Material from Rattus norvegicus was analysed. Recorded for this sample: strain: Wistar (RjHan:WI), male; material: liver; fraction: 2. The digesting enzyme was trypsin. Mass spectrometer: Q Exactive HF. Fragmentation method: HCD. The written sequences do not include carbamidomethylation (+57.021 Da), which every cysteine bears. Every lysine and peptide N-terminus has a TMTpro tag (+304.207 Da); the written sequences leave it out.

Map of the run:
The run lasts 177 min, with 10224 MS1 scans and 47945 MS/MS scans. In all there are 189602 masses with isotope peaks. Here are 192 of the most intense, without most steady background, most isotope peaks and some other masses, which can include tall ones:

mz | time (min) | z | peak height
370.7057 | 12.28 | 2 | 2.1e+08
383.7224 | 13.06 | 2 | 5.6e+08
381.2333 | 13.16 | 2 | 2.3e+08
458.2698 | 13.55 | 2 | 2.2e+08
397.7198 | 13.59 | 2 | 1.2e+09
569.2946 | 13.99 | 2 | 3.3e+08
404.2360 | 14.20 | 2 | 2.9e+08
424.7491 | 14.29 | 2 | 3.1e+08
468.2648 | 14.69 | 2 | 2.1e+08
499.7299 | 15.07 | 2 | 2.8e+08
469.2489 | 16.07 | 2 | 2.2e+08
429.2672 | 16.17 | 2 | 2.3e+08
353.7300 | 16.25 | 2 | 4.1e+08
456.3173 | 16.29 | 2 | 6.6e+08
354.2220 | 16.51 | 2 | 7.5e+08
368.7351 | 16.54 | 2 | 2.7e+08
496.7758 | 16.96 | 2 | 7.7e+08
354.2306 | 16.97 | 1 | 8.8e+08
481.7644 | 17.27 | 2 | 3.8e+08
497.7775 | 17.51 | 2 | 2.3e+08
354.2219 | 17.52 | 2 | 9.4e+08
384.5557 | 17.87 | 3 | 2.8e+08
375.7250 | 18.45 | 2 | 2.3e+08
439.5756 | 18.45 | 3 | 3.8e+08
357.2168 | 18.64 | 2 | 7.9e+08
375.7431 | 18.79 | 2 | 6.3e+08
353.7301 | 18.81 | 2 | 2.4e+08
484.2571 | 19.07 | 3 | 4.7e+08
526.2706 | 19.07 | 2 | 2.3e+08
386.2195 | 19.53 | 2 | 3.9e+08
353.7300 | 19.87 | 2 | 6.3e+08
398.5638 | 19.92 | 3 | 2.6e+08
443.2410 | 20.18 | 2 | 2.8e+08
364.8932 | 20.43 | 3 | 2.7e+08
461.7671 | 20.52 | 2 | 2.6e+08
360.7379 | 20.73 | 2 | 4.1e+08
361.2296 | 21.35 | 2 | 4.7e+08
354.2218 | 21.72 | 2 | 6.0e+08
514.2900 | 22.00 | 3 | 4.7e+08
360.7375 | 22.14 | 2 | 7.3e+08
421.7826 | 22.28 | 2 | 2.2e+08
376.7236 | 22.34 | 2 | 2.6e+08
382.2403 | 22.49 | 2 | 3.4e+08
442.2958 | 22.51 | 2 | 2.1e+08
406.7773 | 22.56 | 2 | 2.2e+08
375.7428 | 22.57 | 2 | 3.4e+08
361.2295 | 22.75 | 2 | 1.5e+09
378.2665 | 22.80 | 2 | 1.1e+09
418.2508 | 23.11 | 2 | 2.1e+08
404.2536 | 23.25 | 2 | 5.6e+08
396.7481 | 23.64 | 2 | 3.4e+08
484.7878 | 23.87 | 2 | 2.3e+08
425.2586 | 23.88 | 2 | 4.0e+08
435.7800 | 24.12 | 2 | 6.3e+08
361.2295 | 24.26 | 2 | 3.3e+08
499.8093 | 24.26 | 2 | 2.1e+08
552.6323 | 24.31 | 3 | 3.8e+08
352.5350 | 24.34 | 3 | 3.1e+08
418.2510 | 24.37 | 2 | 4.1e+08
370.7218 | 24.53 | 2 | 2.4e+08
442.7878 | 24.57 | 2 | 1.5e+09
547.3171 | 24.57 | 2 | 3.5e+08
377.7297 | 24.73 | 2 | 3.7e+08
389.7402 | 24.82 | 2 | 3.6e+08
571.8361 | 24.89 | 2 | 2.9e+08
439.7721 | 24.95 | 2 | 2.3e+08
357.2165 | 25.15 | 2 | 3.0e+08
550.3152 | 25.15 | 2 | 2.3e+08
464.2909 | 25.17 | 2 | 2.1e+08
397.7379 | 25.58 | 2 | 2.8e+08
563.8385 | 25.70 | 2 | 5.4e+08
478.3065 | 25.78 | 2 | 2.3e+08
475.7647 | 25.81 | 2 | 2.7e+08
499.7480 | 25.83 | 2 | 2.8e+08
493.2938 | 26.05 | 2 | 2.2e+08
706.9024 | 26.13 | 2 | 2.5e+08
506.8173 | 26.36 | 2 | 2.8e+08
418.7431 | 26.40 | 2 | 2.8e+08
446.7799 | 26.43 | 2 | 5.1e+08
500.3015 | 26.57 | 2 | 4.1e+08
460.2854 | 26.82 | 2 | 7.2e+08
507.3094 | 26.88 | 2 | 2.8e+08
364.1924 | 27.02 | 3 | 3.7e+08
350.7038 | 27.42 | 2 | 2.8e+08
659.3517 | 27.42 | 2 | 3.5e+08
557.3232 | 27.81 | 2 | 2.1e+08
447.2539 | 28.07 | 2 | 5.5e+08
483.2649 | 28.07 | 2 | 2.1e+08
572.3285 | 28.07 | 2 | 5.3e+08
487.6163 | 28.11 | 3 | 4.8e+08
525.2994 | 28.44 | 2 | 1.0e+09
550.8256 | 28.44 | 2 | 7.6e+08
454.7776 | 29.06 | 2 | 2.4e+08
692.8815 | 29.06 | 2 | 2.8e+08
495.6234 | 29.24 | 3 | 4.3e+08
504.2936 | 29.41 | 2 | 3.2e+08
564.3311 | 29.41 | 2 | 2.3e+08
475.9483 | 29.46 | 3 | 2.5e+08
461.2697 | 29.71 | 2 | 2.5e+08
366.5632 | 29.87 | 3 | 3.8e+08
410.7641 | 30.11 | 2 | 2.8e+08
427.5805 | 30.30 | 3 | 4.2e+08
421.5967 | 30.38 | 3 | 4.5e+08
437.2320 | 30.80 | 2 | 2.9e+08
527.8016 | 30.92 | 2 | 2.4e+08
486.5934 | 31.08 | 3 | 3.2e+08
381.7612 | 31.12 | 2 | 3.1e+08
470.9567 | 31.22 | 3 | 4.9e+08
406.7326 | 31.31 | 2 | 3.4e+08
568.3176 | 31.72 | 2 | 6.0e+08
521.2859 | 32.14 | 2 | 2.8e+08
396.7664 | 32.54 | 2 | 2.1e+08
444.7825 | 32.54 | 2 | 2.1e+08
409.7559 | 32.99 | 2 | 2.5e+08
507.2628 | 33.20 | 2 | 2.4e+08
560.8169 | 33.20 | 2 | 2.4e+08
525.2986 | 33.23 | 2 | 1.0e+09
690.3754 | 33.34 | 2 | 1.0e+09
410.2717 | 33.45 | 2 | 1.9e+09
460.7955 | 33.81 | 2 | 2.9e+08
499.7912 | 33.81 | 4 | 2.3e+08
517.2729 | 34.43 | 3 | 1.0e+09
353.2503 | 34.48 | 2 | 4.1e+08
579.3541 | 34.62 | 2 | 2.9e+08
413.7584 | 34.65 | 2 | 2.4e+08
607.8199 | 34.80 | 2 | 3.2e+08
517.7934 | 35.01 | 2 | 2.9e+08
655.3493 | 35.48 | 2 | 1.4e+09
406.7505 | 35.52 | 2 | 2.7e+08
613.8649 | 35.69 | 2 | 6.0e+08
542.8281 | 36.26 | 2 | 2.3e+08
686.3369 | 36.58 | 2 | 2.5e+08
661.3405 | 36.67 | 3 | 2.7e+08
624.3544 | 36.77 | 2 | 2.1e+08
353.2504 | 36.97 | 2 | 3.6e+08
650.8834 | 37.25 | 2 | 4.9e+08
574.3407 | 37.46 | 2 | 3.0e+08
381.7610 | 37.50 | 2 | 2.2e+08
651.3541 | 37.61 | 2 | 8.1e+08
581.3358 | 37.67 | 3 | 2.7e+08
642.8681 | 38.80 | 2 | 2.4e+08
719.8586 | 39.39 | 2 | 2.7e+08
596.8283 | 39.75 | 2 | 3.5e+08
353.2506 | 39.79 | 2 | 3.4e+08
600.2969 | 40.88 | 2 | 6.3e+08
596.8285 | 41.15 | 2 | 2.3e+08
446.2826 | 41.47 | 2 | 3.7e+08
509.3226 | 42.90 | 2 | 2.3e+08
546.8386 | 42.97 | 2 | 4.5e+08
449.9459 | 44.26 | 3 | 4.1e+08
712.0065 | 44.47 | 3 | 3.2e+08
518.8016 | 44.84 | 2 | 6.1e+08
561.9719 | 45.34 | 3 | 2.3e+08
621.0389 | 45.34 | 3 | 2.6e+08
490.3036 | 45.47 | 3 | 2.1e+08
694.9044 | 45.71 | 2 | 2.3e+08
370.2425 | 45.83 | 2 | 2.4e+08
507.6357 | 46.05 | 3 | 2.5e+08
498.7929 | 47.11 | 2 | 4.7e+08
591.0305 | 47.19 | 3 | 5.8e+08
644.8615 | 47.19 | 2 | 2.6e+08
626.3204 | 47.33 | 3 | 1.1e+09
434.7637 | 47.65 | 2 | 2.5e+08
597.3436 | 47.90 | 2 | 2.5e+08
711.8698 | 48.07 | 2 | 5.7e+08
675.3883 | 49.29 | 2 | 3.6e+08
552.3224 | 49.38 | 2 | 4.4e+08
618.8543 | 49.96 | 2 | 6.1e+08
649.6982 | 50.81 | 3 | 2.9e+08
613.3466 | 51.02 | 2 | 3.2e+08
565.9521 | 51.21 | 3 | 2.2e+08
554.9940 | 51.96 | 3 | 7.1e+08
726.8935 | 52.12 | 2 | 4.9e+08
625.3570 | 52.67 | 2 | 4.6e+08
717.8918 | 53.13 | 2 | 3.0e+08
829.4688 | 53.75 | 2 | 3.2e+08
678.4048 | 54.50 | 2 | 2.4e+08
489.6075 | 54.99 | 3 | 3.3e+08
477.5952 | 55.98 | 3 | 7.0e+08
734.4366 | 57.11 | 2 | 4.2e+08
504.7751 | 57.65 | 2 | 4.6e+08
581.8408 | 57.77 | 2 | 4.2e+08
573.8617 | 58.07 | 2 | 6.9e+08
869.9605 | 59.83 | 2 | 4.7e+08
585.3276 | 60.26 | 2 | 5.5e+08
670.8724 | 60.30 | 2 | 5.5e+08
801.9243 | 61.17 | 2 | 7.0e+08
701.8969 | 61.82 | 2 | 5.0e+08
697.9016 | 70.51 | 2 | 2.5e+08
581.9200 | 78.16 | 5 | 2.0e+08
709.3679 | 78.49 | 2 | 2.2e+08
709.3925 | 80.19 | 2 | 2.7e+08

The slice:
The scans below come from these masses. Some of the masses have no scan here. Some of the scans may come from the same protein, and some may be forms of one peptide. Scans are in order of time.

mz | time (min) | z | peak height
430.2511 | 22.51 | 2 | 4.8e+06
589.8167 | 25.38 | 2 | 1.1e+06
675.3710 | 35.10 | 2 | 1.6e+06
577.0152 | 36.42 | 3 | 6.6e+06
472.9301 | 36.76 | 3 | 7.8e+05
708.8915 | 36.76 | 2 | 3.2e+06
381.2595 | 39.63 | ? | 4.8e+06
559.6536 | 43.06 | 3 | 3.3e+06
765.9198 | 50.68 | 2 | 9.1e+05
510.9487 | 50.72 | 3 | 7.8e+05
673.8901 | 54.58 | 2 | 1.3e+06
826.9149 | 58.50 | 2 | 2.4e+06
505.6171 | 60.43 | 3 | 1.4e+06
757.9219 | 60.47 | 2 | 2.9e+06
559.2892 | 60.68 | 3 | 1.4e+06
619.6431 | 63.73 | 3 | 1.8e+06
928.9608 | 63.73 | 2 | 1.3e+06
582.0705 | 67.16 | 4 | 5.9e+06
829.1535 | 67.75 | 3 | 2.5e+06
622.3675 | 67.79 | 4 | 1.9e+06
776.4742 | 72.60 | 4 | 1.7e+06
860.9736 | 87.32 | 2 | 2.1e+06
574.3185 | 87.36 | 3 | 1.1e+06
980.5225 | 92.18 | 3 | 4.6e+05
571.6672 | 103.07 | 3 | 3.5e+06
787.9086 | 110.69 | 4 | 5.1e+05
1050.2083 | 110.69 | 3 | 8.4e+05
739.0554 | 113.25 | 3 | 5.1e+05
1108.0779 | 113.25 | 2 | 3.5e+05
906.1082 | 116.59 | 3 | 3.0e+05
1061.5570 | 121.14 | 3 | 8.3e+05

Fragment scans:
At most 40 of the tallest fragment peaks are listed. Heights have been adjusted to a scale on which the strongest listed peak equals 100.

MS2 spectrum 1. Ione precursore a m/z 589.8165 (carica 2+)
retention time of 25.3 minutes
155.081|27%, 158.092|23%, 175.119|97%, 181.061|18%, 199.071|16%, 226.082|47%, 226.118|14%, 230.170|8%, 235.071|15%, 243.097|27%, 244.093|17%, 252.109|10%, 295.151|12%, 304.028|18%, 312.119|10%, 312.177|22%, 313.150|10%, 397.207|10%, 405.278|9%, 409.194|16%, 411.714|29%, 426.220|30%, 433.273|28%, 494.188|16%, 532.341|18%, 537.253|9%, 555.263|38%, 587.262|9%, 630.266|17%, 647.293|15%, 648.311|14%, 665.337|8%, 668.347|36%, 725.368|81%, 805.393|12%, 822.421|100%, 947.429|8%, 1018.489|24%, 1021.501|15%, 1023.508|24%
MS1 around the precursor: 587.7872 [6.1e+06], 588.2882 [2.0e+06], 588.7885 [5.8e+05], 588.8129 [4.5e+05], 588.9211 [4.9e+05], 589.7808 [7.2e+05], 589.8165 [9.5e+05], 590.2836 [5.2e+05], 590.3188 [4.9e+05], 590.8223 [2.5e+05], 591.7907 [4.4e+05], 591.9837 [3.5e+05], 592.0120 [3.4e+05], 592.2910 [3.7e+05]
Assignment: QVPQSCR 90%
From: Solute carrier family 22 member 4 (Slc22a4, Q9R141) (or a close relative)
Explained peaks: 175.119: y1 | 433.273: b1 | 158.092: y1-NH3 | 532.341: b2 | 630.266: y5-NH3 | 647.293: y5 | 313.150: int. PQS | 405.278: a1

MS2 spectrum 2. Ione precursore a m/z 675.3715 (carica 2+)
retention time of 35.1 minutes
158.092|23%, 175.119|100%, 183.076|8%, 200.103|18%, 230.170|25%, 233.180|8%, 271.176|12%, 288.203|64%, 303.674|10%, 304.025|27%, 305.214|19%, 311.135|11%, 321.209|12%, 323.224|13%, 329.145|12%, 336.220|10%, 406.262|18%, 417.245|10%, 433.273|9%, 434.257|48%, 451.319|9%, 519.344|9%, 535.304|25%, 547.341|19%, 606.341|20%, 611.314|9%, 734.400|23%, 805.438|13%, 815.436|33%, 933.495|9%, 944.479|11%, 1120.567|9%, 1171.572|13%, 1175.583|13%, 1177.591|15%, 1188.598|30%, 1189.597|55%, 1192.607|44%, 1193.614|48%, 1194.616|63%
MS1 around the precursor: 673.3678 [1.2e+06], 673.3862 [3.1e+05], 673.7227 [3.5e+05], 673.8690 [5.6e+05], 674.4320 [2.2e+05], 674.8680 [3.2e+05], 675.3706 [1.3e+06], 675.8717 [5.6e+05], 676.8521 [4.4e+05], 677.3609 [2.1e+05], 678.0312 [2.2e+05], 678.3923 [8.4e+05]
Assignment: TEAQAQELR 99%
From: FYVE and coiled-coil domain-containing protein 1 (Fyco1, D3Z9D2)
Explained peaks: 175.119: y1 | 288.203: y2 | 815.436: y7 | 535.304: b2 | 158.092: y1-NH3 | 734.400: b4 | 606.341: b3 | 305.214: cleaved tag | 406.262: b1 | 805.438: b5 | 271.176: y2-NH3 | 329.145: int. EAQ | 944.479: y8 | 311.135: int. EAQ-H2O | 417.245: y3 | 933.495: b6

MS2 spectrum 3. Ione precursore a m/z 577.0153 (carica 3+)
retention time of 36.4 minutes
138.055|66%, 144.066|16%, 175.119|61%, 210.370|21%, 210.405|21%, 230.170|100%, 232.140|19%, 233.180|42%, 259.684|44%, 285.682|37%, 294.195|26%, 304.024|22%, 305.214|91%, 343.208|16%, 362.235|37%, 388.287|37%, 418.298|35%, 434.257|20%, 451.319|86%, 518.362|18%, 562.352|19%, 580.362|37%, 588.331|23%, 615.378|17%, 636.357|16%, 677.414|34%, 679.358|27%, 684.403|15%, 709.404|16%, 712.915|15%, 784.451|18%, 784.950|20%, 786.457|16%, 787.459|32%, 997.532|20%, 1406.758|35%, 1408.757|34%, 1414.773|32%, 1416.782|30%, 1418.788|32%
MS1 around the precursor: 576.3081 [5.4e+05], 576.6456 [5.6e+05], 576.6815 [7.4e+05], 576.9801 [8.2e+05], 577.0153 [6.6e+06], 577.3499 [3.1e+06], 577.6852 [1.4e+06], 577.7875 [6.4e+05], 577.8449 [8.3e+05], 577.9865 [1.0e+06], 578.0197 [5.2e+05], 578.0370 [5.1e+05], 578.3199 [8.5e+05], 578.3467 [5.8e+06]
Assignment: GPEKEEK 98%
From: Nicotinamide N-methyltransferase (Nnmt, A0ABK0M0V0)
Explained peaks: 305.214: cleaved tag | 451.319: y1 | 362.235: b1 | 580.362: y2 | 588.331: b3 | 562.352: y2-H2O | 709.404: y3 | 684.403: y6(2+)

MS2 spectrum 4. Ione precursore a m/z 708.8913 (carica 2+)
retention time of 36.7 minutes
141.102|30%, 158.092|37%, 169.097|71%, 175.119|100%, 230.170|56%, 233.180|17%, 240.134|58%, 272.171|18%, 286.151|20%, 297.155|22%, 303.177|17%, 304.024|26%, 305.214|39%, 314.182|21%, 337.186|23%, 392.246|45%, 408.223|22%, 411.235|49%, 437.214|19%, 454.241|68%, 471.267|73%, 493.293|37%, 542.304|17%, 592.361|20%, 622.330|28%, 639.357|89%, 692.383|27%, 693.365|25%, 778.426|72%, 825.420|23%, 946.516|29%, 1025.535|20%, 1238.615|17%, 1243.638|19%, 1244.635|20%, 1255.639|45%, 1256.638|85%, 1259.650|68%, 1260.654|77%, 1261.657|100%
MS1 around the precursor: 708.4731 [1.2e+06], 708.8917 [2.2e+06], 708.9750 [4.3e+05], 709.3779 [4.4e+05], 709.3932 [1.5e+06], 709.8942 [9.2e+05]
Assignment: STVDAPAPAAGR 99%
From: T-complex protein 1 subunit eta (Cct7, A0A8I6AR12)
Explained peaks: 175.119: y1 | 639.357: y7 | 471.267: y5 | 778.426: b5 | 169.097: int. AP | 454.241: y5-NH3 | 240.134: int. APA | 392.246: b1 | 305.214: cleaved tag | 493.293: b2 | 158.092: y1-NH3 | 141.102: int. AP-CO | 946.516: b7 | 622.330: y7-NH3 | 693.365: y8-NH3 | 337.186: int. APAP | 825.420: y9 | 297.155: int. PAAG | 408.223: int. PAPAA | 286.151: y3-NH3 | 1025.535: y11 | 592.361: b3 | 303.177: y3 | 542.304: y6

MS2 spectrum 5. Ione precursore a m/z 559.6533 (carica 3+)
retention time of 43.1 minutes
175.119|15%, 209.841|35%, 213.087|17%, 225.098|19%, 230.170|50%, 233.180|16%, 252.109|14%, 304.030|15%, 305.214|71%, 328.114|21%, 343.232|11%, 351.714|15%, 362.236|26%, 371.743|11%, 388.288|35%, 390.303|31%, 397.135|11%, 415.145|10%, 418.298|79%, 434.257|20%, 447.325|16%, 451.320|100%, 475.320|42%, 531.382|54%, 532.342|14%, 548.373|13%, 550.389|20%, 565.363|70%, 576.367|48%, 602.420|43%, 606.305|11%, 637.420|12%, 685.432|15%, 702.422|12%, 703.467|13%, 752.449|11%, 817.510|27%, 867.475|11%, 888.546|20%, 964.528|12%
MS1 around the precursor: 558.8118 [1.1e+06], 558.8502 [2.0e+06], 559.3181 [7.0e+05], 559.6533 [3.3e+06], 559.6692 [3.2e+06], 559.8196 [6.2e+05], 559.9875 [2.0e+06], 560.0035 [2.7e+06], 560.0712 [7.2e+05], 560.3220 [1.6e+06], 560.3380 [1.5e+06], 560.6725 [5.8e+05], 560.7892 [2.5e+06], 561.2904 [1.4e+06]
Assignment: GLTHPDDSVK 99%
From: 26S proteasome non-ATPase regulatory subunit 5 (Psmd5, G3V8G2)
Explained peaks: 451.320: y1 | 305.214: cleaved tag | 576.367: b3 | 475.320: b2 | 362.236: b1 | 328.114: int. PDD | 550.389: y2 | 447.325: a2 | 548.373: a3 | 964.528: y6 | 637.420: y3 | 752.449: y4 | 867.475: y5 | 415.145: int. PDDS
Likely co-fragmented peptide: ILATGGASHNK, 3+, precursor 559.67. Ions: 531.382: b2 | 565.363: y2 | 602.420: b3 | 702.422: y3 | 703.467: b4 | 817.510: b6 | 888.546: b7

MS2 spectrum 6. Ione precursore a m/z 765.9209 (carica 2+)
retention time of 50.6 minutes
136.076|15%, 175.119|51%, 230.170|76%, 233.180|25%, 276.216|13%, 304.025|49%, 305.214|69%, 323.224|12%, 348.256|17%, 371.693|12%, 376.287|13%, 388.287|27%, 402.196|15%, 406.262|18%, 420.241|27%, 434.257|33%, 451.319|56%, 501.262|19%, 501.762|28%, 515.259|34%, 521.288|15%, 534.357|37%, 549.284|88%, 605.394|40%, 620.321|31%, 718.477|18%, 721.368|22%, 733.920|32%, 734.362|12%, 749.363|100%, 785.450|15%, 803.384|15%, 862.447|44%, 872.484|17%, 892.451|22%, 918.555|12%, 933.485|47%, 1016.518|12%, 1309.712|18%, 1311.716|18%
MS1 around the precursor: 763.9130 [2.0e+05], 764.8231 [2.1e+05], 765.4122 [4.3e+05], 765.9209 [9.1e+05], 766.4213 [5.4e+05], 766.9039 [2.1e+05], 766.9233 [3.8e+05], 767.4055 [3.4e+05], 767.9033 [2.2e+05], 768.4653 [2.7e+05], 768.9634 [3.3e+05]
Assignment: EDAELAM[Oxidation]K 99%
From: 2-Hydroxyacid oxidase 2 (Hao2, Q07523)
Explained peaks: 749.363: b4 | 549.284: b2 | 305.214: cleaved tag | 451.319: y1 | 933.485: b6 | 862.447: b5 | 605.394: y3-CH4SO | 534.357: y2-CH4SO | 434.257: b1 | 733.920: prec-CH4SO(2+) | 620.321: b3 | 721.368: a4 | 406.262: a1 | 718.477: y4-CH4SO | 521.288: a2 | 1016.518: b7-CH4SO | 918.555: y6-CH4SO

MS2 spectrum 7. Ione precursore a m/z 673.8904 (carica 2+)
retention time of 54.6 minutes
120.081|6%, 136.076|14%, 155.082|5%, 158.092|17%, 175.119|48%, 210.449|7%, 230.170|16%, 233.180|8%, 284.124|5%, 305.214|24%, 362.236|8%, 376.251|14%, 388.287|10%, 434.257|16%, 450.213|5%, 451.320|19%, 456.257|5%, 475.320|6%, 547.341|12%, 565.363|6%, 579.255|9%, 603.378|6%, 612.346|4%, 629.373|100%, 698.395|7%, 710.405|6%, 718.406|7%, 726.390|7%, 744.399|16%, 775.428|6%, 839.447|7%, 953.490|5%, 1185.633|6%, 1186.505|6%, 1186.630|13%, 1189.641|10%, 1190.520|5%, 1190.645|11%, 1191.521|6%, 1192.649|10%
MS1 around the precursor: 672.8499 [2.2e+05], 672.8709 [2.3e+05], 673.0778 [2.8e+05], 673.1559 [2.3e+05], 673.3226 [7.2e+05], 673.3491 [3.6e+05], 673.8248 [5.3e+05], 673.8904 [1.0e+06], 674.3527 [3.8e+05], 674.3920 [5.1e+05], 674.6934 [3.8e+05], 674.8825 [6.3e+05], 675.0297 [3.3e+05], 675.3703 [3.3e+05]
Assignment: GLQN[Deamidated]GVQGLR 99%
From: L-2-hydroxyglutarate dehydrogenase, mitochondrial (L2hgdh, D3ZVS2)
Explained peaks: 629.373: y6 | 175.119: y1 | 305.214: cleaved tag | 158.092: y1-NH3 | 744.399: y7 | 362.236: b1 | 718.406: b4 | 775.428: b5 | 603.378: b3 | 475.320: b2 | 456.257: y4-NH3 | 612.346: y6-NH3

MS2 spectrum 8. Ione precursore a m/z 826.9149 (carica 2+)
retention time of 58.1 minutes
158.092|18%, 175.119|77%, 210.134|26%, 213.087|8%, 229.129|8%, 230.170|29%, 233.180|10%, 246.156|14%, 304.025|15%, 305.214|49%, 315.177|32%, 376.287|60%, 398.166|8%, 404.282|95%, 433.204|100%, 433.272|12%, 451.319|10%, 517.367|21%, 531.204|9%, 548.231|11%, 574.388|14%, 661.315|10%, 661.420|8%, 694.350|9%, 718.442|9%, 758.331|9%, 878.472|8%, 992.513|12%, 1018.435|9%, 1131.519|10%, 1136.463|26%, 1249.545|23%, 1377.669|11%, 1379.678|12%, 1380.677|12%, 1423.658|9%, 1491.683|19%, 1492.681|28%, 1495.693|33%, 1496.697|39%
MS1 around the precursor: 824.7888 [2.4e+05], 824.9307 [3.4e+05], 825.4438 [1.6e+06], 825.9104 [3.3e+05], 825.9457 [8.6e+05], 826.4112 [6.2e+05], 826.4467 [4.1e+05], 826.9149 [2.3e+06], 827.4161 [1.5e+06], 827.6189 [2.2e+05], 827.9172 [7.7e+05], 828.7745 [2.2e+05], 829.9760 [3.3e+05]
Assignment: unidentified

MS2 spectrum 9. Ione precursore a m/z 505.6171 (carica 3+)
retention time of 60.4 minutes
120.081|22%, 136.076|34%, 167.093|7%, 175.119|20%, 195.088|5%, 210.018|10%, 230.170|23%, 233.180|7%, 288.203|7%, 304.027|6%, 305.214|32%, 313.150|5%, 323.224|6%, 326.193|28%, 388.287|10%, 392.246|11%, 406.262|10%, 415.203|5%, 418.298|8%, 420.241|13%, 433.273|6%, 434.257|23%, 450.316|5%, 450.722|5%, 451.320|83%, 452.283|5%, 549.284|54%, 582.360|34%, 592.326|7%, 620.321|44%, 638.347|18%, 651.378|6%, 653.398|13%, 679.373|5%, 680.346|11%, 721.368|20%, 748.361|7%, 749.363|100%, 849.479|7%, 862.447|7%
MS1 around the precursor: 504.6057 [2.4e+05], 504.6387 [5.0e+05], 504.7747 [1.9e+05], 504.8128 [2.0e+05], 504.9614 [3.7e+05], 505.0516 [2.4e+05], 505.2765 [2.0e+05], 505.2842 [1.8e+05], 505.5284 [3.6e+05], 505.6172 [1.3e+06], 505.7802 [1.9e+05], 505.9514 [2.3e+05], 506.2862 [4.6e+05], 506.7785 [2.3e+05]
Against scan 6, the neutral mass is about 16.00 Da lighter. Recurring here: scan 6's b1, b2, b3, b4, b5 and y1.
Assignment: EDAELAMK 99%
From: 2-Hydroxyacid oxidase 2 (Hao2, Q07523)
Explained peaks: 749.363: b4 | 451.320: y1 | 549.284: b2 | 620.321: b3 | 582.360: y2 | 305.214: cleaved tag | 434.257: b1 | 721.368: a4 | 653.398: y3 | 406.262: a1 | 862.447: b5 | 592.326: a3

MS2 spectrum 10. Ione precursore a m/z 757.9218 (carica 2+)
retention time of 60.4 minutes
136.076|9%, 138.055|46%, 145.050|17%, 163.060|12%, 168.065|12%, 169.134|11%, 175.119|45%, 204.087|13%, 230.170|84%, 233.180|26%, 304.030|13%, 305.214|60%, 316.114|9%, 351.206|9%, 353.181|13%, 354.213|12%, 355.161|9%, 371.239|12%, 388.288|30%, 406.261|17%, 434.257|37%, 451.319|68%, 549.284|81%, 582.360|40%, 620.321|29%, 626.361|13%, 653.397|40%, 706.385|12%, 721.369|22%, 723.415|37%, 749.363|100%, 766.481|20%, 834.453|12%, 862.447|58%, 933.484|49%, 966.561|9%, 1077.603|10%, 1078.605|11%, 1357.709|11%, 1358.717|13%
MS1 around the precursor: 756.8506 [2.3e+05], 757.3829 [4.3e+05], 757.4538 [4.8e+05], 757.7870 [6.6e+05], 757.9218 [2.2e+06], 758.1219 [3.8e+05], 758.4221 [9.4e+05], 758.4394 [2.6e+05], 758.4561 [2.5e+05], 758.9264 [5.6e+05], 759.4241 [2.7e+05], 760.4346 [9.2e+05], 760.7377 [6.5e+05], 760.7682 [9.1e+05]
The same neutral mass as scan 9, at another charge and at about the same time. The peaks in common include scan 9's b1, b2, b3, b4, b5, y1, y2 and y3.
Assignment: EDAELAMK 99%
From: 2-Hydroxyacid oxidase 2 (Hao2, Q07523)
Explained peaks: 749.363: b4 | 549.284: b2 | 451.319: y1 | 305.214: cleaved tag | 862.447: b5 | 933.484: b6 | 582.360: y2 | 653.397: y3 | 434.257: b1 | 620.321: b3 | 721.369: a4 | 766.481: y4 | 406.261: a1 | 834.453: a5 | 966.561: y6 | 316.114: int. DAE
Likely co-fragmented peptide: KGQGLTGPSLPPGTPVR, 3+, precursor 757.45. Ions: 175.119: y1 | 371.239: y3 | 626.361: y6 | 723.415: y7 | 1077.603: y11

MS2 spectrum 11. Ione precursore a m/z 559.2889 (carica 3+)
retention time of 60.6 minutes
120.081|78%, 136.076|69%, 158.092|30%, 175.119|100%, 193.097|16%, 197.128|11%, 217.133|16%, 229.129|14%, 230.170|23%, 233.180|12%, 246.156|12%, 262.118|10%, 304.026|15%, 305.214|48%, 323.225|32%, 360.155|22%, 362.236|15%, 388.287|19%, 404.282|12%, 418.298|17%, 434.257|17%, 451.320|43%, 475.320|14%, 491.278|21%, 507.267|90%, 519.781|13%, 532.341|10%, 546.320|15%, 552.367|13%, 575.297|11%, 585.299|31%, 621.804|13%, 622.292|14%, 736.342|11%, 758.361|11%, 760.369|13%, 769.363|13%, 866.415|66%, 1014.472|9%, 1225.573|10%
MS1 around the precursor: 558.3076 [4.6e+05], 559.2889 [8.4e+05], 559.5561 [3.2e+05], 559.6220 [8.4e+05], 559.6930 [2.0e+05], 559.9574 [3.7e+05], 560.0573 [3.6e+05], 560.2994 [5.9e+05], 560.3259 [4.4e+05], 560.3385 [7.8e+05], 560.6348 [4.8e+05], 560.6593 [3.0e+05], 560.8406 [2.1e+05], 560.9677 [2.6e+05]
Assignment: EGYRPFDFNAR 99%
From: L-2-hydroxyglutarate dehydrogenase, mitochondrial (L2hgdh, D3ZVS2)
Explained peaks: 175.119: y1 | 507.267: y4 | 120.081: imm. F | 136.076: imm. Y | 866.415: y7 | 305.214: cleaved tag | 585.299: b7(2+) | 158.092: y1-NH3 | 360.155: int. PFD | 491.278: b2 | 434.257: b1 | 229.129: y2-NH3 | 622.292: y5 | 769.363: y6 | 621.804: y10(2+) | 246.156: y2 | 1225.573: y10-NH3 | 262.118: int. FN

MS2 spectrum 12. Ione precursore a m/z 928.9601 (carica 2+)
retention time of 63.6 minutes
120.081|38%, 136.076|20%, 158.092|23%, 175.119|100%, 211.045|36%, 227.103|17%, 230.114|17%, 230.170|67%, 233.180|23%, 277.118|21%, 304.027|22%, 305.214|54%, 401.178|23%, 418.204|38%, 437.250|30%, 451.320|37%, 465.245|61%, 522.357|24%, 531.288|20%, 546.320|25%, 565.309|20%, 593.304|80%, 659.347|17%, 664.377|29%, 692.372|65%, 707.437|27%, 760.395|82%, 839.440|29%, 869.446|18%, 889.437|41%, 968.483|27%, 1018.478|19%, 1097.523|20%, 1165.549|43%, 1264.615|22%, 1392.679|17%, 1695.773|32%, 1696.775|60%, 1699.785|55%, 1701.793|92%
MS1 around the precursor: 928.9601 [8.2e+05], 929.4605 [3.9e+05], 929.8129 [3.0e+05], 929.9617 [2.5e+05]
Assignment: CQVFEETQIGGER 99%
From: T-complex protein 1 subunit eta (Cct7, A0A8I6AR12)
Explained peaks: 175.119: y1 | 760.395: y7 | 593.304: b2 | 692.372: b3 | 465.245: b1 | 305.214: cleaved tag | 1165.549: y10 | 889.437: y8 | 120.081: imm. F | 418.204: y4 | 437.250: a1 | 839.440: b4 | 664.377: a3 | 968.483: b5 | 158.092: y1-NH3 | 401.178: y4-NH3 | 1264.615: y11 | 277.118: int. FE | 531.288: y5 | 1097.523: b6 | 565.309: a2 | 1018.478: y9 | 230.114: int. TQ | 1392.679: y12 | 659.347: y6

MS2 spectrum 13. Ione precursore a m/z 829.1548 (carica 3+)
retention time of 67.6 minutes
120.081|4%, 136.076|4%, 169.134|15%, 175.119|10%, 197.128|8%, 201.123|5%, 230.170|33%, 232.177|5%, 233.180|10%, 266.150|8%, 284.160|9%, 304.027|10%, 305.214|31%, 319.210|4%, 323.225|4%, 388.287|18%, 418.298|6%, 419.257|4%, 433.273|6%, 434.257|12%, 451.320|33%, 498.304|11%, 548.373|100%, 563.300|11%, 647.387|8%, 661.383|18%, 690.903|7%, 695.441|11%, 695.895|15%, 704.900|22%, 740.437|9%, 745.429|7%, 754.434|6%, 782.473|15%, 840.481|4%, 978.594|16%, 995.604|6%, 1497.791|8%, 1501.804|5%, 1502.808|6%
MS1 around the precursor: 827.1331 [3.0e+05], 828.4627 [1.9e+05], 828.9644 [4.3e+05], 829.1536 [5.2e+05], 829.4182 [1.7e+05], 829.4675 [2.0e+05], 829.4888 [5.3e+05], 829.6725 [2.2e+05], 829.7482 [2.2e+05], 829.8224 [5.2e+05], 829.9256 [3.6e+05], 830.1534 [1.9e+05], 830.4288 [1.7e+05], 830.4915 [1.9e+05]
Assignment: EEKPTQSVPVSFPK 99%
From: 2-Hydroxyacid oxidase 2 (Hao2, Q07523)
Explained peaks: 548.373: y2 | 451.320: y1 | 305.214: cleaved tag | 704.900: b7(2+) | 661.383: b6(2+) | 978.594: y6 | 695.895: b7-H2O(2+) | 782.473: y4 | 169.134: int. VP-CO | 434.257: b1 | 563.300: b2 | 498.304: b3(2+) | 695.441: y3 | 284.160: int. SVP | 197.128: int. VP | 266.150: int. SVP-H2O | 745.429: b8-H2O(2+) | 995.604: b3 | 754.434: b8(2+) | 120.081: imm. F

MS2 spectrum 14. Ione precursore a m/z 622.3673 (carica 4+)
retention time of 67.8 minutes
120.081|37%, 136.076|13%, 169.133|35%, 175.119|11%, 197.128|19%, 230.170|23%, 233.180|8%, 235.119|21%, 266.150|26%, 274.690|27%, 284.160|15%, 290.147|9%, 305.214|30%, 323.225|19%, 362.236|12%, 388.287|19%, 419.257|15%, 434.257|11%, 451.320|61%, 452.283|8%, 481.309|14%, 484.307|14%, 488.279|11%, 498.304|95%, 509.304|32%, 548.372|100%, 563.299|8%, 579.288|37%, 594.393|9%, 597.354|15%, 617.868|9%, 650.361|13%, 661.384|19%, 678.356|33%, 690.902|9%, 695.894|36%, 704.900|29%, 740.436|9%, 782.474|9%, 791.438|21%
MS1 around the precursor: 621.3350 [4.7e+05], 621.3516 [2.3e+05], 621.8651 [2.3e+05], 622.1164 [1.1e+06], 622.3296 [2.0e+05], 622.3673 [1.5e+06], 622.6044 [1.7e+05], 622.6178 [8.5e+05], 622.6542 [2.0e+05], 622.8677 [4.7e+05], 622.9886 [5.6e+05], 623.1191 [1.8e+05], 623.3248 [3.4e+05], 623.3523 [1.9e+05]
Assignment: EEKPTQSVPVSFPK picked at isotope +1 99%
From: 2-Hydroxyacid oxidase 2 (Hao2, Q07523)
Explained peaks: 548.372: y2 | 498.304: b3(2+) | 451.320: y1 | 120.081: imm. F | 695.894: b7-H2O(2+) | 169.133: int. VP-CO | 305.214: cleaved tag | 704.900: b7(2+) | 274.690: y2(2+) | 266.150: int. SVP-H2O | 197.128: int. VP | 661.384: b6(2+) | 284.160: int. SVP | 597.354: b5(2+) | 434.257: b1 | 782.474: y4 | 563.299: b2

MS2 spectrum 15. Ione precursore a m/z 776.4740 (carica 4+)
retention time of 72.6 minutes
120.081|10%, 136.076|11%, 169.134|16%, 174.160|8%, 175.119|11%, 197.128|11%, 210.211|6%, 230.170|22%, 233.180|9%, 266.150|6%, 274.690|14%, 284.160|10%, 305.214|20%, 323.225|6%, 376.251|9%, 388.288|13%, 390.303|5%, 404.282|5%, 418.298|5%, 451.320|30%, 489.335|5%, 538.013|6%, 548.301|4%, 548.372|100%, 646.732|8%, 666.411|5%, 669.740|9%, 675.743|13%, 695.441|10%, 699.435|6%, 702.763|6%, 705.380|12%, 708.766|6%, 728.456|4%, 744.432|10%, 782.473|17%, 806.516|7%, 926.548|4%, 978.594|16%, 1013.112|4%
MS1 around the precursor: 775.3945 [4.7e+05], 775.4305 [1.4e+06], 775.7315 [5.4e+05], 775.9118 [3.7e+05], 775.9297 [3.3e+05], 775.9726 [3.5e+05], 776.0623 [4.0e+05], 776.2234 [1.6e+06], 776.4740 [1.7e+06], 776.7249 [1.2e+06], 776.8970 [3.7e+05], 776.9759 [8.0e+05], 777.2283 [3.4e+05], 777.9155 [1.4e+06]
Assignment: ALKEEKPTQSVPVSFPK picked at isotope +1 99%
From: 2-Hydroxyacid oxidase 2 (Hao2, Q07523)
Explained peaks: 548.372: y2 | 451.320: y1 | 305.214: cleaved tag | 782.473: y4 | 169.134: int. VP-CO | 978.594: y6 | 274.690: y2(2+) | 675.743: b10(3+) | 197.128: int. VP | 695.441: y3 | 284.160: int. SVP | 120.081: imm. F | 376.251: b1 | 646.732: b9(3+) | 806.516: b6(2+) | 538.013: b6(3+) | 266.150: int. SVP-H2O | 708.766: b11(3+) | 489.335: b2 | 1013.112: b10(2+)

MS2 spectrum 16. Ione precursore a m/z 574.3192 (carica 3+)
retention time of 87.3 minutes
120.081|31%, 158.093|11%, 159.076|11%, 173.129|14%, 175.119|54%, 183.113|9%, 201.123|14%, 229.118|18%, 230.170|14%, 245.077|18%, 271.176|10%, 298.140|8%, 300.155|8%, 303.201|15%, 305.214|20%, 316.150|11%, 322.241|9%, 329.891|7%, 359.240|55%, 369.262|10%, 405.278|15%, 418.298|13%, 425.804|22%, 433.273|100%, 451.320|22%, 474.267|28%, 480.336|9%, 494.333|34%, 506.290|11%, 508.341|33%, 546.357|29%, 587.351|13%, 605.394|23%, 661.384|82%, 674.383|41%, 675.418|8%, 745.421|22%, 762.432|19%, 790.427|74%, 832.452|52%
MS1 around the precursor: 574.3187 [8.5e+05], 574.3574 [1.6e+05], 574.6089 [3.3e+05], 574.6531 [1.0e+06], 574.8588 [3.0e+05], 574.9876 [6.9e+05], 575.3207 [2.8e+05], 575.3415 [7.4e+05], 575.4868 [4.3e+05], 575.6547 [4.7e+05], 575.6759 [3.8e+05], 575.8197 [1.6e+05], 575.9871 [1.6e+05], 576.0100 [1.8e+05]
Assignment: QLDEVSASIDALR 99%
From: 2-Hydroxyacid oxidase 2 (Hao2, Q07523)
Explained peaks: 433.273: b1 | 661.384: b3 | 790.427: b4 | 359.240: y3 | 175.119: y1 | 832.452: y8 | 674.383: y6 | 546.357: b2 | 474.267: y4 | 745.421: y7 | 305.214: cleaved tag | 762.432: a4 | 229.118: int. LD | 245.077: int. DE | 405.278: a1 | 173.129: int. SI-CO | 201.123: int. SI | 587.351: y5 | 158.093: y1-NH3 | 316.150: int. EVS | 159.076: int. SA | 271.176: y2-NH3 | 183.113: int. SI-H2O | 300.155: int. IDA | 298.140: int. EVS-H2O

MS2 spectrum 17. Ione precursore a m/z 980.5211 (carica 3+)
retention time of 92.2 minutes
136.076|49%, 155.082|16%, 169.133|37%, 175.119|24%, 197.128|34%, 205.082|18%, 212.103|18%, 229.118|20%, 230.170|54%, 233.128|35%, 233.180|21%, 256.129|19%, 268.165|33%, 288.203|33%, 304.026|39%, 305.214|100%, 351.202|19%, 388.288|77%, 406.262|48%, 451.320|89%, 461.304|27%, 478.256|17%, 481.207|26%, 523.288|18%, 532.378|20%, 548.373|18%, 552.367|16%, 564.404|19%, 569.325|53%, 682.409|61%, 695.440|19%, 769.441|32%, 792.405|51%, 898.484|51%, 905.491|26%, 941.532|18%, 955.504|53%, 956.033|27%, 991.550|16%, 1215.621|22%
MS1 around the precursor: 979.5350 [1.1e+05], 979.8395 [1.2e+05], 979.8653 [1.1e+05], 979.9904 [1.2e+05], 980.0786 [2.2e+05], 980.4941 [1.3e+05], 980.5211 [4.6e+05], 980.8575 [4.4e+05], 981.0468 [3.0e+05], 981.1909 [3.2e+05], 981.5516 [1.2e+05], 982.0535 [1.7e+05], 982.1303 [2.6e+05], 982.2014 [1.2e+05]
Assignment: TYLSEGPYYVKPVATTAVEGAD 90%
From: 26S proteasome non-ATPase regulatory subunit 5 (Psmd5, G3V8G2)
Explained peaks: 305.214: cleaved tag | 682.409: b3 | 569.325: b2 | 955.504: b6 | 898.484: b5 | 136.076: imm. Y | 406.262: b1 | 268.165: int. PVA | 769.441: b4 | 481.207: int. GPYY | 1215.621: b8 | 695.440: int. YVK | 205.082: y2

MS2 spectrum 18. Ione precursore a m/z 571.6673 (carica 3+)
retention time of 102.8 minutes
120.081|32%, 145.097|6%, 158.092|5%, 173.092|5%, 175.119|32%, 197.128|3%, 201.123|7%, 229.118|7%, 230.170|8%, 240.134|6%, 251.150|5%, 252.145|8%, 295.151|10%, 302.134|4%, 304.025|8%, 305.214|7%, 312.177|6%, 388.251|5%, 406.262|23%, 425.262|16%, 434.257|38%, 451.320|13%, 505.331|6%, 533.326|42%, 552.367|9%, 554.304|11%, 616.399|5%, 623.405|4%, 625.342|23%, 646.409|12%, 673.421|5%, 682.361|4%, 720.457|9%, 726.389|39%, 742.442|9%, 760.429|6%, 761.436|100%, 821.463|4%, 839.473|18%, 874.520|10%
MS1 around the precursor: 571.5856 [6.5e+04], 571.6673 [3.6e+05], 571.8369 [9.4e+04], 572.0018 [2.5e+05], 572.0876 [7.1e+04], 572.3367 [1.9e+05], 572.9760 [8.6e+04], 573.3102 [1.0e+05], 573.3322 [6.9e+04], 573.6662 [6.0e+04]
Assignment: EVLDILTAELHR 99%
From: 2-Hydroxyacid oxidase 2 (Hao2, Q07523)
Explained peaks: 761.436: b4 | 533.326: b2 | 726.389: y6 | 434.257: b1 | 175.119: y1 | 625.342: y5 | 406.262: a1 | 839.473: y7 | 425.262: y3 | 646.409: b3 | 554.304: y4 | 874.520: b5 | 295.151: y2-NH3 | 229.118: int. LD | 305.214: cleaved tag | 201.123: int. LD-CO | 312.177: y2 | 505.331: a2 | 145.097: int. TA-CO | 251.150: int. LH | 173.092: int. TA | 158.092: y1-NH3 | 302.134: int. TAE | 821.463: y7-H2O

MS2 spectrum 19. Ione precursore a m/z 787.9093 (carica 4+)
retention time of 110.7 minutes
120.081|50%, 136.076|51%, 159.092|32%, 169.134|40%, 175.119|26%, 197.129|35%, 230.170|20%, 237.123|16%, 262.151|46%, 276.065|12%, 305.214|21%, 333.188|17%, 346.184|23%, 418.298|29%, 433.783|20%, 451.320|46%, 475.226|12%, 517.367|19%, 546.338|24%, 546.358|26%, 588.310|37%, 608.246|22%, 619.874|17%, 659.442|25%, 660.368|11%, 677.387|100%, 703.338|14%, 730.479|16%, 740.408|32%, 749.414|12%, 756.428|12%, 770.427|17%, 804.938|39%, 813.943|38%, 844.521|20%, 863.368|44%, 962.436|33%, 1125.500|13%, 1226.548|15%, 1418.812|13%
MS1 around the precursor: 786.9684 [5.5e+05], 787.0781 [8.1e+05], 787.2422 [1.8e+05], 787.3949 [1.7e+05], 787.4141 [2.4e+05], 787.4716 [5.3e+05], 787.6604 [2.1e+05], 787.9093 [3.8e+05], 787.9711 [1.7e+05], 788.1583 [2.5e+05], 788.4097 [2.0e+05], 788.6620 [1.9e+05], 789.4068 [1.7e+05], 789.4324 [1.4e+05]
Assignment: KEPGAFDWSPVVTYVCDLEGNR picked at isotope +1 99%
From: Nicotinamide N-methyltransferase (Nnmt, A0ABK0M0V0)
Explained peaks: 677.387: b7(2+) | 136.076: imm. Y | 120.081: imm. F | 863.368: y7 | 169.134: int. PV-CO | 804.938: b9-H2O(2+) | 813.943: b9(2+) | 588.310: y5 | 197.129: int. PV | 962.436: y8 | 159.092: imm. W | 175.119: y1 | 546.338: b5(2+) | 346.184: y3 | 305.214: cleaved tag | 433.783: b2(2+) | 770.427: b8(2+) | 619.874: b6(2+) | 1226.548: y10 | 703.338: y6 | 1125.500: y9 | 276.065: int. CD | 475.226: y4

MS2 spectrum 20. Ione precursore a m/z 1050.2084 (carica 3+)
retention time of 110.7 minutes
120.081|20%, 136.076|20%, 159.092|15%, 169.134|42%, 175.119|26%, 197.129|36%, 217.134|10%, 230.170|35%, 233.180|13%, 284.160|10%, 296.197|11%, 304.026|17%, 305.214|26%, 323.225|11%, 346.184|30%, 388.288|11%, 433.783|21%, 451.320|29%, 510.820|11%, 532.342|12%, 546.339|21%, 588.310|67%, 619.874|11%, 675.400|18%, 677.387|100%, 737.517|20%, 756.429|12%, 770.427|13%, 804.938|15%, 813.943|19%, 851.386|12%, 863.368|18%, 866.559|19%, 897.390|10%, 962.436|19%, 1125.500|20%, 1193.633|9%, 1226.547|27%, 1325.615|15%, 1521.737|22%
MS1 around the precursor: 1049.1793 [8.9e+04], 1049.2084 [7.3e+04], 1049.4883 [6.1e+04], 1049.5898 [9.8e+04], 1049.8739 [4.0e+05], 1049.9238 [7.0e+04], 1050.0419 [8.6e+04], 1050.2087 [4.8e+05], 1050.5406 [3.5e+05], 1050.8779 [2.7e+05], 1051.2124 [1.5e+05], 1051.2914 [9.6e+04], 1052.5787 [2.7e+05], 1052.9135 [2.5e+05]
Assignment: KEPGAFDWSPVVTYVCDLEGNR picked at isotope +1 99%
From: Nicotinamide N-methyltransferase (Nnmt, A0ABK0M0V0)
Explained peaks: 677.387: b7(2+) | 588.310: y5 | 169.134: int. PV-CO | 197.129: int. PV | 346.184: y3 | 1226.547: y10 | 305.214: cleaved tag | 175.119: y1 | 1521.737: y13 | 546.339: b5(2+) | 433.783: b2(2+) | 120.081: imm. F | 136.076: imm. Y | 1125.500: y9 | 737.517: b1 | 866.559: b2 | 813.943: b9(2+) | 962.436: y8 | 863.368: y7 | 804.938: b9-H2O(2+) | 159.092: imm. W | 1325.615: y11 | 770.427: b8(2+) | 619.874: b6(2+) | 510.820: b4(2+) | 296.197: int. PVV | 284.160: int. SPV

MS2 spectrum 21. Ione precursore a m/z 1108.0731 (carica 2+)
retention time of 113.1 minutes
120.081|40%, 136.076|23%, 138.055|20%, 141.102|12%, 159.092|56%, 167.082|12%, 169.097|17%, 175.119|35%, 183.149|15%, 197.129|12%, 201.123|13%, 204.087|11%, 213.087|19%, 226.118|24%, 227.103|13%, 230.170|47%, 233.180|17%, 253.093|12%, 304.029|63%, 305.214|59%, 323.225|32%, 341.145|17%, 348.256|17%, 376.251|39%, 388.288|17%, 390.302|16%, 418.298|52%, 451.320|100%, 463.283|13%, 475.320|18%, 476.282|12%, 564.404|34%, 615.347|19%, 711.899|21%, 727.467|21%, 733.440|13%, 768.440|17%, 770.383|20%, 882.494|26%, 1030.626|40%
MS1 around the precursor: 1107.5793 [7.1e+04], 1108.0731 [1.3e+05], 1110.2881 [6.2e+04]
Assignment: ASFCWNDLSLLQSITR 90%
From: 2-Hydroxyacid oxidase 2 (Hao2, Q07523)
Explained peaks: 305.214: cleaved tag | 159.092: imm. W | 120.081: imm. F | 1030.626: y9 | 376.251: b1 | 175.119: y1 | 770.383: b4 | 348.256: a1 | 463.283: b2 | 476.282: y4

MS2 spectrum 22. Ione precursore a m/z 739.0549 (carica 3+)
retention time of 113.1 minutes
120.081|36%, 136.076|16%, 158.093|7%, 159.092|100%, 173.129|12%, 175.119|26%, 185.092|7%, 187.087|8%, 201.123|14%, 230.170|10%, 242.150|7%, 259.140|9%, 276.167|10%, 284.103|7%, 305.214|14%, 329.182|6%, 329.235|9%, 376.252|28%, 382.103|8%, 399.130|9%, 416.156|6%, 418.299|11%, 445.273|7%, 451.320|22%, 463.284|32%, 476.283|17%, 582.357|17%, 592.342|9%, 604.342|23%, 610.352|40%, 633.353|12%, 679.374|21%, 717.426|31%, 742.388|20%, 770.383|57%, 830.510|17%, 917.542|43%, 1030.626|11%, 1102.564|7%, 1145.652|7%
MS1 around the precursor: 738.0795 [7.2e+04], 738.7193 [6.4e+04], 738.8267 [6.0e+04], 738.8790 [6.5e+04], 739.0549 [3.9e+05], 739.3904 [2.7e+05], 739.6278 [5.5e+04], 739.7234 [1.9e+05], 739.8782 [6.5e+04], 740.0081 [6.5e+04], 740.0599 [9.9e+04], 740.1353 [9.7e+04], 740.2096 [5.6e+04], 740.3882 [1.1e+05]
The same neutral mass as scan 21, in a different charge state and at about the same time. Recurring here: scan 21's b1, b2, b4, y1, y4 and y9.
Assignment: ASFCWNDLSLLQSITR 99%
From: 2-Hydroxyacid oxidase 2 (Hao2, Q07523)
Explained peaks: 159.092: imm. W | 770.383: b4 | 917.542: y8 | 610.352: b3 | 120.081: imm. F | 463.284: b2 | 717.426: y6 | 376.252: b1 | 175.119: y1 | 604.342: y5 | 742.388: a4 | 582.357: a3 | 830.510: y7 | 476.283: y4 | 201.123: int. LS | 305.214: cleaved tag | 173.129: int. LS-CO | 1030.626: y9 | 276.167: y2 | 259.140: y2-NH3 | 592.342: b3-H2O | 1145.652: y10 | 158.093: y1-NH3 | 445.273: b2-H2O | 242.150: int. LQ | 416.156: int. WND | 329.182: int. LQS

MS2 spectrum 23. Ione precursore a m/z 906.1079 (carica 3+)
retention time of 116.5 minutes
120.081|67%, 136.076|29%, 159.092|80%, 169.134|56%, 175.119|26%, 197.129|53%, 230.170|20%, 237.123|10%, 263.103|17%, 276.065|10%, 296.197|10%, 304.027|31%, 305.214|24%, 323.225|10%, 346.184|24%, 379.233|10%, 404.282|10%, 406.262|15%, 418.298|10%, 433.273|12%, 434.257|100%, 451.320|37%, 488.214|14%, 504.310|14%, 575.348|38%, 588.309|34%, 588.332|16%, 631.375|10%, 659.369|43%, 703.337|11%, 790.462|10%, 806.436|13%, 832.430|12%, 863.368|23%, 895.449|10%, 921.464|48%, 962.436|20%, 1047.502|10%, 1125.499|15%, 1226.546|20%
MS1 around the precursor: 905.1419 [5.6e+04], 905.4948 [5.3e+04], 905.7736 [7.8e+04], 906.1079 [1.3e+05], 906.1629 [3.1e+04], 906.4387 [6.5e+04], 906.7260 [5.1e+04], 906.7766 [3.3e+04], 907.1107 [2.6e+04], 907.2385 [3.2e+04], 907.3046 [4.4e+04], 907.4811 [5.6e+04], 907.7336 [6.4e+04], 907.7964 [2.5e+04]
Assignment: EPGAFDWSPVVTYVCDLEGNR picked at isotope +1 99%
From: Nicotinamide N-methyltransferase (Nnmt, A0ABK0M0V0)
Explained peaks: 434.257: b1 | 159.092: imm. W | 120.081: imm. F | 169.134: int. PV-CO | 197.129: int. PV | 921.464: b6 | 659.369: b4 | 588.309: y5 | 136.076: imm. Y | 175.119: y1 | 305.214: cleaved tag | 346.184: y3 | 863.368: y7 | 962.436: y8 | 1226.546: y10 | 263.103: int. FD | 588.332: b3 | 406.262: a1 | 1125.499: y9 | 488.214: int. VCDL | 806.436: b5 | 703.337: y6 | 296.197: int. PVV | 631.375: a4 | 276.065: int. CD

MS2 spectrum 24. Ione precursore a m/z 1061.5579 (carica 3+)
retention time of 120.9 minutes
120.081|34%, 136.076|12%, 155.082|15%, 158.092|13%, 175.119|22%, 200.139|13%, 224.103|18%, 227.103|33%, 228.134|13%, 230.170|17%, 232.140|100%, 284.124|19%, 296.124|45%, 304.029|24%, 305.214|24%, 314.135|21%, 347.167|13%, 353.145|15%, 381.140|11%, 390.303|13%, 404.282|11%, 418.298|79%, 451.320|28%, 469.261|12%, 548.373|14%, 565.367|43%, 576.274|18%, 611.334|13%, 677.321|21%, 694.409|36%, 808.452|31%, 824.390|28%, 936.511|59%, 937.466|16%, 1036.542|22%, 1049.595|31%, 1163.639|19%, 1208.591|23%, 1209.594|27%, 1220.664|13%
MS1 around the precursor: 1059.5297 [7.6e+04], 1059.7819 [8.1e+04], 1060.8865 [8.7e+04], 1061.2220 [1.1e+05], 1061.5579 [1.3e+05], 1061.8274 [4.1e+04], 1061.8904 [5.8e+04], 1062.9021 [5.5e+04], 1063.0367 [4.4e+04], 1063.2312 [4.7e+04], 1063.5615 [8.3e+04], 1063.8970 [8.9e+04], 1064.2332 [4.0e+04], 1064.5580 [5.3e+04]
Assignment: no peptide assigned

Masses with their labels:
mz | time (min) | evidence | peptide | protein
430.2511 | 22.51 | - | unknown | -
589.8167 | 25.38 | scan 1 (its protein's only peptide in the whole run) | QVPQSCR | Slc22a4 (or a close relative) (rests on one peptide)
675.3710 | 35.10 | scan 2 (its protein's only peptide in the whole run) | TEAQAQELR | Fyco1 (rests on one peptide)
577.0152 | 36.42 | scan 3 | GPEKEEK | Nnmt
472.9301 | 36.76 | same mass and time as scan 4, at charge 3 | STVDAPAPAAGR | Cct7
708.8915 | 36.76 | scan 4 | STVDAPAPAAGR | Cct7
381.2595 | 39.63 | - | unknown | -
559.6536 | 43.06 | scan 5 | GLTHPDDSVK | Psmd5
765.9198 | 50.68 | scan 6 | EDAELAM[Oxidation]K | Hao2
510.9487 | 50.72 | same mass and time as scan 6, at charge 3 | EDAELAM[Oxidation]K | Hao2
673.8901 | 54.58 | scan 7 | GLQN[Deamidated]GVQGLR | L2hgdh
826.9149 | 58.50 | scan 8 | unknown | -
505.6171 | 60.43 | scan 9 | EDAELAMK | Hao2
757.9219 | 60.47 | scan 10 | EDAELAMK | Hao2
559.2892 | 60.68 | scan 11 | EGYRPFDFNAR | L2hgdh
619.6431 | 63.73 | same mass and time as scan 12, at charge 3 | CQVFEETQIGGER | Cct7
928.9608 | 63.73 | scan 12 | CQVFEETQIGGER | Cct7
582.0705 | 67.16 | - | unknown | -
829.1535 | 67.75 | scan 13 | EEKPTQSVPVSFPK | Hao2
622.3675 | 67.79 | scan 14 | EEKPTQSVPVSFPK picked at isotope +1 | Hao2
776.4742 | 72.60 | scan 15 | ALKEEKPTQSVPVSFPK picked at isotope +1 | Hao2
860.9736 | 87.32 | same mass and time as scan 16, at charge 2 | QLDEVSASIDALR | Hao2
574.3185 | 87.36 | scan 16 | QLDEVSASIDALR | Hao2
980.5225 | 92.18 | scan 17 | TYLSEGPYYVKPVATTAVEGAD | Psmd5
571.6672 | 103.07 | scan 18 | EVLDILTAELHR | Hao2
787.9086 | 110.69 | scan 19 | KEPGAFDWSPVVTYVCDLEGNR picked at isotope +1 | Nnmt
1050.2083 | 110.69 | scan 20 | KEPGAFDWSPVVTYVCDLEGNR picked at isotope +1 | Nnmt
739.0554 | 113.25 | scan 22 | ASFCWNDLSLLQSITR | Hao2
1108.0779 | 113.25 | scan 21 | ASFCWNDLSLLQSITR | Hao2
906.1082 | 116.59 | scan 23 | EPGAFDWSPVVTYVCDLEGNR picked at isotope +1 | Nnmt
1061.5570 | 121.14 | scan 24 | unknown | -

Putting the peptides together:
- Scans 3, 19, 20 and 23: 3 peptides of Nicotinamide N-methyltransferase (Nnmt, A0ABK0M0V0). These scans cover residues 100-121 and 124-130 of its 289 residues.
- Scans 4 and 12: 2 peptides of T-complex protein 1 subunit eta (Cct7, A0A8I6AR12). These scans cover residues 345-357 and 525-536 of its 544 residues.
- Scans 5 and 17: 2 peptides of 26S proteasome non-ATPase regulatory subunit 5 (Psmd5, G3V8G2). These scans cover residues 91-100 and 483-504 of its 504 residues.
- Scans 6, 9, 10, 13, 14, 15, 16, 18, 21 and 22: 6 peptides of 2-Hydroxyacid oxidase 2 (Hao2, Q07523). These scans cover residues 186-218, 230-237, 252-264 and 319-330 of its 353 residues.
- Scans 7 and 11: 2 peptides of L-2-hydroxyglutarate dehydrogenase, mitochondrial (L2hgdh, D3ZVS2). These scans cover residues 156-165 and 336-346 of its 471 residues.